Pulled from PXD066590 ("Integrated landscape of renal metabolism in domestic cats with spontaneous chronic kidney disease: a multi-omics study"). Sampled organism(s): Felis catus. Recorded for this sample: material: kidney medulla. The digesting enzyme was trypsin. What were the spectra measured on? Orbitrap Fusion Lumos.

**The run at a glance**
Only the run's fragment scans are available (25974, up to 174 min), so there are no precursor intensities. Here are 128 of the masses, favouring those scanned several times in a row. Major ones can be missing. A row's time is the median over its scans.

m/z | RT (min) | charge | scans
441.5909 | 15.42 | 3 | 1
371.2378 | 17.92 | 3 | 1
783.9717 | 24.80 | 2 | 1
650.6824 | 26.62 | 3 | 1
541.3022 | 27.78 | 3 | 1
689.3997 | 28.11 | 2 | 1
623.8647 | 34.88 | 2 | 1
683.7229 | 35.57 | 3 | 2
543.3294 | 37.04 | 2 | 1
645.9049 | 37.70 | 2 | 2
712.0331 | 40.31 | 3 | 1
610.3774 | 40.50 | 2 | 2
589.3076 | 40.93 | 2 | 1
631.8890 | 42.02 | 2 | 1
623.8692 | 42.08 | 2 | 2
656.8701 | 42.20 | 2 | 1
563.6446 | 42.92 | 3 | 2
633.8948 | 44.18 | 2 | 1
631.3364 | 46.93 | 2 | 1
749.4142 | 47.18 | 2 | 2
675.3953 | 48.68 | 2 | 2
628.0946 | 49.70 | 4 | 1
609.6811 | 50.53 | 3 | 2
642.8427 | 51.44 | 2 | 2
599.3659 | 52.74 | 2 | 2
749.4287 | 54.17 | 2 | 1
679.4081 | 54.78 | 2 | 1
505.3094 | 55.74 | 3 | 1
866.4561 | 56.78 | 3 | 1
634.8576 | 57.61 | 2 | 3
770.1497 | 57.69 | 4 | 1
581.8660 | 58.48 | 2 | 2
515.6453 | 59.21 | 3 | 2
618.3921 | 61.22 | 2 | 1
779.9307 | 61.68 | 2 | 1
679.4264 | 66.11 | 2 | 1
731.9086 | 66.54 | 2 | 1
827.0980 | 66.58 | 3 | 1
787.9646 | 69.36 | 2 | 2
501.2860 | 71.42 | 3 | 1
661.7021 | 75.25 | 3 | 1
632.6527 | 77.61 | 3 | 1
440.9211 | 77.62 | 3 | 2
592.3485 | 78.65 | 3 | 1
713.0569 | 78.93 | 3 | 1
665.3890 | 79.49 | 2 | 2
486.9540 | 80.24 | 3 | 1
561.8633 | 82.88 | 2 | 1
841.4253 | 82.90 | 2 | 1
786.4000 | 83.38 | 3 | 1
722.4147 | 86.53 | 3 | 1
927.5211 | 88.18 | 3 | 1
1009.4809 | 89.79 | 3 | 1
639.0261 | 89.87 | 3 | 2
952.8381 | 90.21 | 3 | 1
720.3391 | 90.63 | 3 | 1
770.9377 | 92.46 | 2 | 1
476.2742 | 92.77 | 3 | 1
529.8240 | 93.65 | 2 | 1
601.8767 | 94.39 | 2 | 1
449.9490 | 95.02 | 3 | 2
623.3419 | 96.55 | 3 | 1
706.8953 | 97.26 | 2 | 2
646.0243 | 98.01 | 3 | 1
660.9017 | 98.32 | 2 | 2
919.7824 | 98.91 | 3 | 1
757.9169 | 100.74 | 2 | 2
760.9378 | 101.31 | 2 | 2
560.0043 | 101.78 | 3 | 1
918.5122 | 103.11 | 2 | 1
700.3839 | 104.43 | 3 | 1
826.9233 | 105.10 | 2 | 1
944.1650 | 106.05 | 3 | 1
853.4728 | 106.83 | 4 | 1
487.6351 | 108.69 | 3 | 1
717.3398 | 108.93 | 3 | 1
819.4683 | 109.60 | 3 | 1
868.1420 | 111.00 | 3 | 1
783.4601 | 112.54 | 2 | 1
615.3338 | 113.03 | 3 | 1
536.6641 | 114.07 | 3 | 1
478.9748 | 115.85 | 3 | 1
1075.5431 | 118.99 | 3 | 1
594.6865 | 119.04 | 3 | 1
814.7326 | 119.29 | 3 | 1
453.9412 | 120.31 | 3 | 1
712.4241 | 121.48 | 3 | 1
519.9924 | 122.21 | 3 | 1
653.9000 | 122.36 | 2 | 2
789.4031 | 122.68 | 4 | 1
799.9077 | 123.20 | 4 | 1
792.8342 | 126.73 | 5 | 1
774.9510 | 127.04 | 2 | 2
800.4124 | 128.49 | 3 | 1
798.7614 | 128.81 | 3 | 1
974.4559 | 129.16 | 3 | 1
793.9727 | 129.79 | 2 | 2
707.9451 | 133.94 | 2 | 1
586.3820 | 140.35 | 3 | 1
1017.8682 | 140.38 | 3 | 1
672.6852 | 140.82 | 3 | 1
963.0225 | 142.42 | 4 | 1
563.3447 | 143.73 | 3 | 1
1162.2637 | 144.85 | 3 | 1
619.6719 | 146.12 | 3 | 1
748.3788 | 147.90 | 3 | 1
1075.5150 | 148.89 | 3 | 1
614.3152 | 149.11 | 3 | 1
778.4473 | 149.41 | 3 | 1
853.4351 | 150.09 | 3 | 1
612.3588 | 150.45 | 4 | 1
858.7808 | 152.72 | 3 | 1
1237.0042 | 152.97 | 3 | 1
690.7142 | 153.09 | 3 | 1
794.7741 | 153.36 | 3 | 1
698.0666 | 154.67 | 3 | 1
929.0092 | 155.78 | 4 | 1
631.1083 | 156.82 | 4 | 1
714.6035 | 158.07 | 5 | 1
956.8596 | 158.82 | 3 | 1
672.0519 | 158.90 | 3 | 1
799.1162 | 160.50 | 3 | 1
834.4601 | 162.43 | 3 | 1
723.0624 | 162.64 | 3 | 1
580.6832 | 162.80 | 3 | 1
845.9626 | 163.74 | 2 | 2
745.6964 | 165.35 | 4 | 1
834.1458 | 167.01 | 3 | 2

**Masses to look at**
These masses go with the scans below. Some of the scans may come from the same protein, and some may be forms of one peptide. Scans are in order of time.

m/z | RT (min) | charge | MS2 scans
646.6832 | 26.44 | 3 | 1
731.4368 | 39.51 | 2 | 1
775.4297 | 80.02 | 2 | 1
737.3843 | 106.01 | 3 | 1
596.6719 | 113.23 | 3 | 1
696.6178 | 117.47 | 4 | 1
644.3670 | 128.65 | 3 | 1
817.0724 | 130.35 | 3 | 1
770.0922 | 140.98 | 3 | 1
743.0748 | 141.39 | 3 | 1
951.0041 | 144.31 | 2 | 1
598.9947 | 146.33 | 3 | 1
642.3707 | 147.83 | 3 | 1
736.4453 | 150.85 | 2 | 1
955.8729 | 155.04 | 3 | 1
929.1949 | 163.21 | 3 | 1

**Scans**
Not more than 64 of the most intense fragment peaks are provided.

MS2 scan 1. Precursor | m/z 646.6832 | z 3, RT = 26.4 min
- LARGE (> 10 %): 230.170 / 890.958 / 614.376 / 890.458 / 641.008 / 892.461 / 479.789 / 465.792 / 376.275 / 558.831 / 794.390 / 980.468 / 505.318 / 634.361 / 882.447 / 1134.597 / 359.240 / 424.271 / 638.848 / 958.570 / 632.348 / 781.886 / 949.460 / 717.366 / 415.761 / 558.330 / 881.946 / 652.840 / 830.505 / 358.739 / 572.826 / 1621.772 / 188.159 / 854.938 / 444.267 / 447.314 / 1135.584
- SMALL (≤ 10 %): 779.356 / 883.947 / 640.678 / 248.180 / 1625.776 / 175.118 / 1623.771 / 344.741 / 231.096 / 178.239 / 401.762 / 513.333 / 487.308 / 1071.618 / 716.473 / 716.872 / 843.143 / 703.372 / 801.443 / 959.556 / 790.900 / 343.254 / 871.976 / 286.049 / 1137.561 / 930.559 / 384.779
First choice: (tmt)-K(tmt)ENQWC(cam)EEK(tmt) (confidence 0.99)
Source protein: S-phase kinase-associated protein 1 (SKP1, A0ABI7Z0L2)
Assigned peaks: 230.170 [tag ion], 641.008 [p-NH3+++], 479.789 [b4++], 376.275 [y1], 794.390 [y4], 980.468 [y5], 505.318 [y2], 634.361 [y3], 958.570 [b4], 781.886 [b8++], 717.366 [b7++], 415.761 [b3++], 652.840 [b6++], 830.505 [b3], 358.739 [b2++], 572.826 [b5++], 640.678 [p-H2O+++], 487.308 [y2-H2O], 716.473 [b2]

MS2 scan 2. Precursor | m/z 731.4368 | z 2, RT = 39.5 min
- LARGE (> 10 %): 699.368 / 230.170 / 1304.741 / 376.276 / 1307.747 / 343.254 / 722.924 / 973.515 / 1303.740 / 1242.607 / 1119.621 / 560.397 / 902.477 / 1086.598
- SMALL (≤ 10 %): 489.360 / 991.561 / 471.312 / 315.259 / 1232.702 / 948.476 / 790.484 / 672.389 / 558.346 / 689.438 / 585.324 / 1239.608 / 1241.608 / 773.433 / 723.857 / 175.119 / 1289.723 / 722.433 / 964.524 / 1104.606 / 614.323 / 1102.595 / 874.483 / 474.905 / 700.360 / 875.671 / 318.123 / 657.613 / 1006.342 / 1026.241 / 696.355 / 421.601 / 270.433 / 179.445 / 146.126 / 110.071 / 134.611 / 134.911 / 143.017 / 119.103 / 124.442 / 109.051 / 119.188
First choice: (tmt)-LQSNTEALK(tmt) (confidence 0.99)
Source protein: C2 domain-containing protein (MYOF, A0ABI7XJ63)
Assigned peaks: 230.170 [tag ion], 376.276 [y1], 343.254 [b1], 722.924 [p-NH3++], 973.515 [b7], 1119.621 [y8], 560.397 [y3], 902.477 [b6], 1086.598 [b8], 489.360 [y2], 991.561 [y7], 471.312 [b2], 315.259 [a1], 790.484 [y5], 672.389 [b4], 558.346 [b3], 689.438 [y4], 773.433 [b5], 722.433 [p-H2O++], 1102.595 [y8-NH3], 874.483 [a6]

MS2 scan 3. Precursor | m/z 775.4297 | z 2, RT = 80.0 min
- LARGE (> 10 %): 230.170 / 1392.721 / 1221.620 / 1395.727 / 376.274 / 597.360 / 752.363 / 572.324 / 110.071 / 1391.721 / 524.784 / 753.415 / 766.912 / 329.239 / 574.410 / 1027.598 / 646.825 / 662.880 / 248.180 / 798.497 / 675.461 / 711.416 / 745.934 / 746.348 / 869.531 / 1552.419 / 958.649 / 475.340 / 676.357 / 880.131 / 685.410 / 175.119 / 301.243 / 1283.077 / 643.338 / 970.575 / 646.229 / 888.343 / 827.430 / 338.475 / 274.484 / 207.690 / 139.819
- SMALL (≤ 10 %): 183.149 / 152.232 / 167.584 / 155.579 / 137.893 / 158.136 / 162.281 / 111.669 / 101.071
First choice: (tmt)-VNELIATGQYGR (confidence 0.99)
Source protein: Large ribosomal subunit protein bL21m (SNCG, A0ABI8ASZ0)
Assigned peaks: 230.170 [tag ion], 1221.620 [y11], 752.363 [y7], 572.324 [b3], 766.912 [p-NH3++], 329.239 [b1], 1027.598 [b8], 798.497 [b5], 869.531 [b6], 685.410 [b4], 175.119 [y1], 301.243 [a1], 970.575 [b7], 101.071 [immonium Q]

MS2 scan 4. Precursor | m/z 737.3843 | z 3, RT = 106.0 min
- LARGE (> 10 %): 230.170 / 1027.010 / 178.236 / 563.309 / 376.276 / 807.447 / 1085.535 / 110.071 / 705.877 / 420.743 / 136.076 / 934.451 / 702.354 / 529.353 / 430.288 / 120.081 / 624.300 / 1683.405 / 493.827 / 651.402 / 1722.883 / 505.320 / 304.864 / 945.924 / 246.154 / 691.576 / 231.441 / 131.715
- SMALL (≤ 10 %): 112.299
First choice: (tmt)-ISVYDYDTFTRDEK(tmt) (confidence 0.99)
Source protein: C2 domain-containing protein (MYOF, A0ABI7XJ63)
Assigned peaks: 230.170 [tag ion], 563.309 [y7++], 376.276 [y1], 807.447 [b5], 1085.535 [b7], 136.076 [immonium Y], 934.451 [y13++], 702.354 [y9++], 529.353 [b3], 430.288 [b2], 120.081 [immonium F], 505.320 [y2]

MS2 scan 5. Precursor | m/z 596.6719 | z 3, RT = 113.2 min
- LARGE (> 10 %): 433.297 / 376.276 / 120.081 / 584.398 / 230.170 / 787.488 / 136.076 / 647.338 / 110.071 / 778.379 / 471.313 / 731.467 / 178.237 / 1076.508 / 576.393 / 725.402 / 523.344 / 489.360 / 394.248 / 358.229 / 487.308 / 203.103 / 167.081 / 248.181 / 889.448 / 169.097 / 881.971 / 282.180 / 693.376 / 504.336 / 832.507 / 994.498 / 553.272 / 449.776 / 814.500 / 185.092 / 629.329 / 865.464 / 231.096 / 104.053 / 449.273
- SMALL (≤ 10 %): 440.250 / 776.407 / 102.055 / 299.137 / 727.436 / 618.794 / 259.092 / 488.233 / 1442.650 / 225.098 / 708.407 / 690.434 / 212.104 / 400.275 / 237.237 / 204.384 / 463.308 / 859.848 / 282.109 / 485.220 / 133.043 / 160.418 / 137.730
First choice: (tmt)-QLIFTTEEYGK(tmt) at M+1 (confidence 0.99)
Source protein: Translin associated factor X (TSNAX, A0ABI7XEE0)
Assigned peaks: 433.297 [y2], 376.276 [y1], 120.081 [immonium F], 584.398 [b3], 230.170 [tag ion], 136.076 [immonium Y], 471.313 [b2], 731.467 [b4], 725.402 [y4], 358.229 [b1], 832.507 [b5], 814.500 [b5-H2O], 102.055 [immonium E]

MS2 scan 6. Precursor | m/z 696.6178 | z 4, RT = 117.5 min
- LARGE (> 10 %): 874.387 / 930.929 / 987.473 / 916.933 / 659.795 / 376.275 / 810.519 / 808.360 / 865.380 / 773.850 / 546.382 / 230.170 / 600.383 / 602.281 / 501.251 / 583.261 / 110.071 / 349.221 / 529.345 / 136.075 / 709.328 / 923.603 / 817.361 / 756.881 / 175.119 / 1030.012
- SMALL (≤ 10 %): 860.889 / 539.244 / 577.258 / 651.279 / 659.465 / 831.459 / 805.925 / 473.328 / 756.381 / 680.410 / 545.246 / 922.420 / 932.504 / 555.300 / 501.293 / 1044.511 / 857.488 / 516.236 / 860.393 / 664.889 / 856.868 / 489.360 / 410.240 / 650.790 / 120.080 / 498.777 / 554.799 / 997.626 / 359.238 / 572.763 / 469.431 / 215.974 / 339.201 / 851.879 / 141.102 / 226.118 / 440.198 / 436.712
First choice: (tmt)-RDRDNDSDDVESNLLLPAGIALR (confidence 0.99)
Source protein: C2 domain-containing protein (MYOF, A0ABI7XJ63)
Assigned peaks: 874.387 [b13++], 930.929 [b14++], 987.473 [b15++], 659.795 [b9++], 810.519 [y8], 808.360 [b12-H2O++], 865.380 [b13-H2O++], 773.850 [b11++], 230.170 [tag ion], 600.383 [y6], 602.281 [b8++], 501.251 [b6++], 583.261 [b13+++], 349.221 [y7++], 529.345 [y5], 709.328 [b10++], 923.603 [y9], 817.361 [b12++], 175.119 [y1], 651.279 [b9-NH3++], 680.410 [y7-NH3], 545.246 [b12+++], 922.420 [b14-NH3++], 501.293 [b2], 516.236 [b11+++], 410.240 [int. PAGIA], 650.790 [b9-H2O++], 359.238 [y3], 339.201 [int. LPAG], 226.118 [int. PAG], 440.198 [b9+++]

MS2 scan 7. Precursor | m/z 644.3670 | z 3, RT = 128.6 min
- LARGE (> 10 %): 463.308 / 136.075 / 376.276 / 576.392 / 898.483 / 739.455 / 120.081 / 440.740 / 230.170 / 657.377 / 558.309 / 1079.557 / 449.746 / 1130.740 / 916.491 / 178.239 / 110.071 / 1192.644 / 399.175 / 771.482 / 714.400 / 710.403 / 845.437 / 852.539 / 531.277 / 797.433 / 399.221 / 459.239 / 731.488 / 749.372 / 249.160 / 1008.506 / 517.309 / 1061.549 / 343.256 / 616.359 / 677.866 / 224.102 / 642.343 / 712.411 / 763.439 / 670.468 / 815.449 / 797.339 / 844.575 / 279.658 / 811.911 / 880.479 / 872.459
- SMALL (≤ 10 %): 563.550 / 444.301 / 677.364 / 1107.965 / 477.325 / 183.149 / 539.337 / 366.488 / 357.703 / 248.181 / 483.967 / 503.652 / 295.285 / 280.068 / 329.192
First choice: (tmt)-NDVVGTTYLYLSK(tmt) (confidence 0.99)
Source protein: C2 domain-containing protein (MYOF, A0ABI7XJ63)
Assigned peaks: 463.308 [y2], 136.075 [immonium Y], 376.276 [y1], 576.392 [y3], 898.483 [b7-H2O], 739.455 [y4], 230.170 [tag ion], 657.377 [b4], 558.309 [b3], 1079.557 [b8], 916.491 [b7], 1192.644 [b9], 714.400 [b5], 852.539 [y5], 797.433 [b6-H2O], 459.239 [b2], 1061.549 [b8-H2O], 815.449 [b6]

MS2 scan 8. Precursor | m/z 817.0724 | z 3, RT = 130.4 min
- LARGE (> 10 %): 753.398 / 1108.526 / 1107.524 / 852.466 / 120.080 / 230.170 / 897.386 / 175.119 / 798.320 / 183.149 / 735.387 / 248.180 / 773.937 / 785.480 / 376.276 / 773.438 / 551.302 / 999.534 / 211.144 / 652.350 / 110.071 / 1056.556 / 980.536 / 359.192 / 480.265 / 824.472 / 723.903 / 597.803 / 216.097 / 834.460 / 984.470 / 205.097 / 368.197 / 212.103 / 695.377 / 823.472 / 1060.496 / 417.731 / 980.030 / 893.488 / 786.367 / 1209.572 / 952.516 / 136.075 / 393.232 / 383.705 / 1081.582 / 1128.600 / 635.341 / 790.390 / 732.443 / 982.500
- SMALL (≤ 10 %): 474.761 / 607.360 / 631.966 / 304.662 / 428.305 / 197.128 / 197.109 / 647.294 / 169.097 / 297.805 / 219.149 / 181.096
First choice: (tmt)-YSATTVFGANTPIVSC(cam)NFDR (confidence 0.99)
Source protein: C2 domain-containing protein (MYOF, A0ABI7XJ63)
Assigned peaks: 753.398 [b5], 1108.526 [y9 iso1], 1107.524 [y9], 852.466 [b6], 120.080 [immonium F], 230.170 [tag ion], 897.386 [y7], 175.119 [y1], 798.320 [y6], 183.149 [int. PI-CO], 735.387 [b5-H2O], 551.302 [b3], 999.534 [b7], 211.144 [int. PI], 652.350 [b4], 1056.556 [b8], 480.265 [b2], 824.472 [a6], 216.097 [int. NT], 834.460 [b6-H2O], 205.097 [int. FG], 136.075 [immonium Y], 393.232 [b1]

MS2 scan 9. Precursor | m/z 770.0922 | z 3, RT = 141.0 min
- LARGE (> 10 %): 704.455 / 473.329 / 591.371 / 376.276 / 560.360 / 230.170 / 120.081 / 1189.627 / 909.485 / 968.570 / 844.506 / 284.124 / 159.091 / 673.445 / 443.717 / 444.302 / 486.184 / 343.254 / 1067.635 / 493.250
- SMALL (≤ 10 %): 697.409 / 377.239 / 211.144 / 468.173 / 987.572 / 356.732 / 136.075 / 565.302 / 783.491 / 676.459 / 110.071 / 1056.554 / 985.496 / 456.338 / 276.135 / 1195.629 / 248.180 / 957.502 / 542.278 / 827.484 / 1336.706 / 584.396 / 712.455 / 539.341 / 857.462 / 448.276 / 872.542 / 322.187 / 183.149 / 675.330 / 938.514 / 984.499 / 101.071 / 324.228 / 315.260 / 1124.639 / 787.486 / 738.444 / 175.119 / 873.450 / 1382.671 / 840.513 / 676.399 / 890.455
First choice: (tmt)-ITFIPADSDFQGNLSPK(tmt) (confidence 0.99)
Source protein: Barttin CLCNK type accessory subunit beta (BSND, A0ABI7ZR43)
Assigned peaks: 704.455 [b4], 473.329 [y2], 591.371 [b3], 376.276 [y1], 560.360 [y3], 230.170 [tag ion], 120.081 [immonium F], 1189.627 [b9], 844.506 [y6], 284.124 [int. PAD], 673.445 [y4], 444.302 [b2], 486.184 [int. PADSD], 343.254 [b1], 211.144 [int. IP], 987.572 [b7], 783.491 [b5-H2O], 676.459 [a4], 276.135 [int. FQ], 827.484 [y6-NH3], 1336.706 [b10], 872.542 [b6], 183.149 [int. IP-CO], 101.071 [immonium Q], 315.260 [a1], 787.486 [y5]
Apparently also in the isolation window: (tmt)-IIQQAGQVWFPDSAYK(tmt)/3 at m/z 770.43, with 456.338 [b2], 539.341 [y2], 584.396 [b3], 697.409 [y4], 712.455 [b4], 840.513 [b6], 909.485 [y6], 968.570 [b7], 1056.554 [y7], 1067.635 [b8]

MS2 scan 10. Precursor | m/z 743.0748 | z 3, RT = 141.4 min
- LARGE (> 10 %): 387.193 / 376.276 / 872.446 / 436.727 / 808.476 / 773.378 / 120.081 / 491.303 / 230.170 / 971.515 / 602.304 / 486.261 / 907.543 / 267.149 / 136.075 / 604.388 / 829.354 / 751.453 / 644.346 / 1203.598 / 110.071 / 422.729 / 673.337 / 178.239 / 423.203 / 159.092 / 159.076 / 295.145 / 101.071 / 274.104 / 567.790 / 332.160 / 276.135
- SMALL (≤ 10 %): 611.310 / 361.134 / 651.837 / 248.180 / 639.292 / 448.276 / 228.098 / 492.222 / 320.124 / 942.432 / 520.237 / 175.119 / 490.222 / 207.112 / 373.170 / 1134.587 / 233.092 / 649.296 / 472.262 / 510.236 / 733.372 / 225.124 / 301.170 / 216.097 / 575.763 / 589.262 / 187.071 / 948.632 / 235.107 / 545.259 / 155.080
First choice: (tmt)-HYAGDVVYSVVGFIDK(tmt) (confidence 0.99)
Source protein: Unconventional myosin-Id (MYO1E, A0ABI7Y7B4)
Assigned peaks: 387.193 [b5++], 376.276 [y1], 872.446 [b6], 436.727 [b6++], 808.476 [y5], 773.378 [b5], 120.081 [immonium F], 491.303 [y2], 230.170 [tag ion], 971.515 [b7], 602.304 [b9-H2O++], 486.261 [b7++], 907.543 [y6], 136.075 [immonium Y], 604.388 [y3], 751.453 [y4], 1203.598 [b9-H2O], 110.071 [immonium H], 567.790 [b8++], 611.310 [b9++], 651.837 [b10-H2O++], 207.112 [int. YA-CO], 1134.587 [b8], 301.170 [b3++], 235.107 [int. YA]

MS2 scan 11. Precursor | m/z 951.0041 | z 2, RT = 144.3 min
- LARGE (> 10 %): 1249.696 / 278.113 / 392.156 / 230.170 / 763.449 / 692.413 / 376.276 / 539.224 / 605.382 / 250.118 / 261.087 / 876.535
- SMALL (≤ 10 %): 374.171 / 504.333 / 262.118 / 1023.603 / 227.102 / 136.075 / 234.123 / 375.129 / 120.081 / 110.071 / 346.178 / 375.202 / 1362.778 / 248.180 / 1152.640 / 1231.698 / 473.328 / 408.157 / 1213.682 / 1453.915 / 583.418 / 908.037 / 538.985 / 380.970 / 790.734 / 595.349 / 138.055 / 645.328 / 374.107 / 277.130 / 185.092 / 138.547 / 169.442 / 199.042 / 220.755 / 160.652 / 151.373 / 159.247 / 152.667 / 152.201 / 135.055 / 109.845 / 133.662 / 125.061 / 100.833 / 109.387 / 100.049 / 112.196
First choice: NYNFLPEFLASTQK(tmt) (confidence 0.99)
Source protein: Serpin domain-containing protein (SERPINB1, A0ABI7ZJH1)
Assigned peaks: 1249.696 [y9], 278.113 [b2], 392.156 [b3], 230.170 [tag ion], 763.449 [y5], 692.413 [y4], 376.276 [y1], 539.224 [b4], 605.382 [y3], 250.118 [a2], 261.087 [b2-NH3], 876.535 [y6], 374.171 [int. PEF], 504.333 [y2], 262.118 [int. NF], 1023.603 [y7], 227.102 [int. PE], 136.075 [immonium Y], 234.123 [int. NF-CO], 375.129 [b3-NH3], 120.081 [immonium F], 375.202 [int. NFL], 1362.778 [y10], 1152.640 [y8], 1231.698 [y9-H2O], 645.328 [int. PEFLAS]

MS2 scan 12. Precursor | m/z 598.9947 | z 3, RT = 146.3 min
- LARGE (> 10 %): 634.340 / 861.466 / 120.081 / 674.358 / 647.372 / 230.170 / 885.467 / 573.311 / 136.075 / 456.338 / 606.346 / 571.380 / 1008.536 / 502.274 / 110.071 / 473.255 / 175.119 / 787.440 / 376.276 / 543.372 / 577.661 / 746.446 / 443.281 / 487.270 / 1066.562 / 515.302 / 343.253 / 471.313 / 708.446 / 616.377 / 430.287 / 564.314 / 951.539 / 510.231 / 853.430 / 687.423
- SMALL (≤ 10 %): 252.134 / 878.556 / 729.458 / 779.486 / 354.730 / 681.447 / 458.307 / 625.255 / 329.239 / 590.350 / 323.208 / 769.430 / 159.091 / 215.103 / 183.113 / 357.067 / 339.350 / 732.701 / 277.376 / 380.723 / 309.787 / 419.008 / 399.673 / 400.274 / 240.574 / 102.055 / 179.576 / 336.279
First choice: (tmt)-VNFGVDFLTAVNNR (confidence 0.99)
Source protein: Tubulin-specific chaperone E (TBCE, A0ABI7Z2Y4)
Assigned peaks: 861.466 [b6], 120.081 [immonium F], 674.358 [y6], 647.372 [b4], 230.170 [tag ion], 573.311 [y5], 1008.536 [b7], 502.274 [y4], 175.119 [y1], 787.440 [y7], 746.446 [b5], 443.281 [b2], 329.239 [b1], 590.350 [b3], 769.430 [y7-H2O]

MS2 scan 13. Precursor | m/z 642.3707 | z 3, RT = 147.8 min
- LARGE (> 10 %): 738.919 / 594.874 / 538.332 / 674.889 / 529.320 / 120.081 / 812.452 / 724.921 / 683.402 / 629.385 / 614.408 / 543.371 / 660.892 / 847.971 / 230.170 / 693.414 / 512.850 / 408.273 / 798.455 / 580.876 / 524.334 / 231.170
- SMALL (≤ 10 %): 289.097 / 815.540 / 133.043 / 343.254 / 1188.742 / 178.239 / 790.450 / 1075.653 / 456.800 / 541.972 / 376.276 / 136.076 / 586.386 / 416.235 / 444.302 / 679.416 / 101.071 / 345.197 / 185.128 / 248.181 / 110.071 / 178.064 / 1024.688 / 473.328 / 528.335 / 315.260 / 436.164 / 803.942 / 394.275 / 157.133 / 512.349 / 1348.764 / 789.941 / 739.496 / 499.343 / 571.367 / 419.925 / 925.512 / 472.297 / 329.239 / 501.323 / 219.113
First choice: (tmt)-DK(tmt)LPYIC(cam)QFAIV (confidence 0.99)
Source protein: C-type lectin domain family 3 member B (CLEC3B, A0ABI8ARZ4)
Assigned peaks: 738.919 [b8++], 594.874 [b6++], 538.332 [b5++], 674.889 [b7++], 120.081 [immonium F], 812.452 [b9++], 847.971 [b10++], 230.170 [tag ion], 408.273 [b3++], 231.170 [y2], 289.097 [int. C(cam)Q], 815.540 [b3], 133.043 [immonium C(cam)], 1188.742 [b6], 1075.653 [b5], 456.800 [b4++], 136.076 [immonium Y], 101.071 [immonium Q], 345.197 [b1], 185.128 [int. AI], 436.164 [int. C(cam)QF], 803.942 [b9-NH3++], 157.133 [int. AI-CO], 1348.764 [b7], 219.113 [int. FA]

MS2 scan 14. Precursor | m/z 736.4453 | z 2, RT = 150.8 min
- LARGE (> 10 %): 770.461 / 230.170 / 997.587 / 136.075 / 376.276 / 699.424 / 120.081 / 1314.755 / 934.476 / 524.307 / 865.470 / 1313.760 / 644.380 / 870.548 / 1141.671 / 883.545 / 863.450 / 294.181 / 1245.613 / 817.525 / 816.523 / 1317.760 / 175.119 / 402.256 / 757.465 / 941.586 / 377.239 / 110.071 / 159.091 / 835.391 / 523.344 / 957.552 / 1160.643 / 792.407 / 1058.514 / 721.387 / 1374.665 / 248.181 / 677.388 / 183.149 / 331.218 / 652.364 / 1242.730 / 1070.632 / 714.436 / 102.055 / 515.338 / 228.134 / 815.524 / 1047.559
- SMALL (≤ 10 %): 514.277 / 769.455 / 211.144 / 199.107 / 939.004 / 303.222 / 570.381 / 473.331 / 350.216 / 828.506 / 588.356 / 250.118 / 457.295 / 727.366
First choice: (tmt)-TAIEILAWGLR (confidence 0.99)
Source protein: C2 domain-containing protein (MYOF, A0ABI7XJ63)
Assigned peaks: 230.170 [tag ion], 644.380 [b4], 870.548 [b6], 1141.671 [y10], 175.119 [y1], 402.256 [b2], 757.465 [b5], 941.586 [b7], 159.091 [immonium W], 957.552 [y8], 331.218 [b1], 1070.632 [y9], 102.055 [immonium E], 515.338 [b3], 514.277 [y4-NH3], 303.222 [a1], 828.506 [y7]

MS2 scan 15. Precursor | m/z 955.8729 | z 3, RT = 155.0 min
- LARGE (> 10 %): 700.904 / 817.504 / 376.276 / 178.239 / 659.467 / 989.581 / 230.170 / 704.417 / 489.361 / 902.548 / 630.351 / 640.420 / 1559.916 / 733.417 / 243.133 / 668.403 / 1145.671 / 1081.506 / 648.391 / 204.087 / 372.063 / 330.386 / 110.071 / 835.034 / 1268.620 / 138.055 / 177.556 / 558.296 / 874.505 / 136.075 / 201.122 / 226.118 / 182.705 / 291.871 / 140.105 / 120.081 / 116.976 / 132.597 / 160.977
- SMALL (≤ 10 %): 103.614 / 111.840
First choice: no confident match

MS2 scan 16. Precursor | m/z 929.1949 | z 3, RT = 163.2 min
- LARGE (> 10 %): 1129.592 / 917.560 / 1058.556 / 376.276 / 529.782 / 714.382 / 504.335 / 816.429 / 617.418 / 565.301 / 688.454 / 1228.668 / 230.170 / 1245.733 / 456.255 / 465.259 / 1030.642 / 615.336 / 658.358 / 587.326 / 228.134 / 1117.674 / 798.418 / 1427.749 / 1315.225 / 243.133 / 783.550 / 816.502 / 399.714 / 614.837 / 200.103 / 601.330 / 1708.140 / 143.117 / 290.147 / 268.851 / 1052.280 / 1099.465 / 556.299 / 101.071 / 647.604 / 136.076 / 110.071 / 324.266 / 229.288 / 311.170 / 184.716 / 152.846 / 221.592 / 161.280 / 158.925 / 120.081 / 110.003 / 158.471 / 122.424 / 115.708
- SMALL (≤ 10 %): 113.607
First choice: (tmt)-EEVAGTLEAVQAIQSITQALQK(tmt) (confidence 0.99)
Source protein: F-BAR domain only protein 2 (FCHO2, A0ABI7YGA0)
Assigned peaks: 1129.592 [b9], 917.560 [y6], 1058.556 [b8], 376.276 [y1], 504.335 [y2], 816.429 [b6], 617.418 [y3], 688.454 [y4], 1228.668 [b10], 230.170 [tag ion], 1245.733 [y9], 1030.642 [y7], 658.358 [b4], 587.326 [b3], 228.134 [int. VQ], 1117.674 [y8], 798.418 [b6-H2O], 1427.749 [b12], 243.133 [int. LE], 816.502 [y5], 200.103 [int. QA], 101.071 [immonium Q]

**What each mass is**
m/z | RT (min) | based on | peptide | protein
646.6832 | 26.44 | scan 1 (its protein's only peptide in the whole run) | (tmt)-K(tmt)ENQWC(cam)EEK(tmt) | SKP1 (rests on one peptide)
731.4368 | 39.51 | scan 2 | (tmt)-LQSNTEALK(tmt) | MYOF
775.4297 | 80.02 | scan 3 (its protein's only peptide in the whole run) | (tmt)-VNELIATGQYGR | SNCG (rests on one peptide)
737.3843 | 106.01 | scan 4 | (tmt)-ISVYDYDTFTRDEK(tmt) | MYOF
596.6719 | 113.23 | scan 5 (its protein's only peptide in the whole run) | (tmt)-QLIFTTEEYGK(tmt) at M+1 | TSNAX (rests on one peptide)
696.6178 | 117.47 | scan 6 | (tmt)-RDRDNDSDDVESNLLLPAGIALR | MYOF
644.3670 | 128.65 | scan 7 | (tmt)-NDVVGTTYLYLSK(tmt) | MYOF
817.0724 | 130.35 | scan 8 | (tmt)-YSATTVFGANTPIVSC(cam)NFDR | MYOF
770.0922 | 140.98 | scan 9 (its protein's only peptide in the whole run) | (tmt)-ITFIPADSDFQGNLSPK(tmt) | BSND (rests on one peptide)
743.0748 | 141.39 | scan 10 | (tmt)-HYAGDVVYSVVGFIDK(tmt) | MYO1E
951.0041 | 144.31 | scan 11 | NYNFLPEFLASTQK(tmt) | SERPINB1
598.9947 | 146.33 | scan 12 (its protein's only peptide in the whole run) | (tmt)-VNFGVDFLTAVNNR | TBCE (rests on one peptide)
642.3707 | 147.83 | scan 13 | (tmt)-DK(tmt)LPYIC(cam)QFAIV | CLEC3B
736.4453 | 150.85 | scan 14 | (tmt)-TAIEILAWGLR | MYOF
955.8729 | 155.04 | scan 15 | unassigned | -
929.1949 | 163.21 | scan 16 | (tmt)-EEVAGTLEAVQAIQSITQALQK(tmt) | FCHO2

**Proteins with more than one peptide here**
- Scans 2, 4, 6, 7, 8 and 14: 6 peptides of C2 domain-containing protein (MYOF, A0ABI7XJ63). These scans cover residues 334-356, 451-463, 667-675, 1116-1135, 1304-1314 and 1639-1652 of its 2080 residues.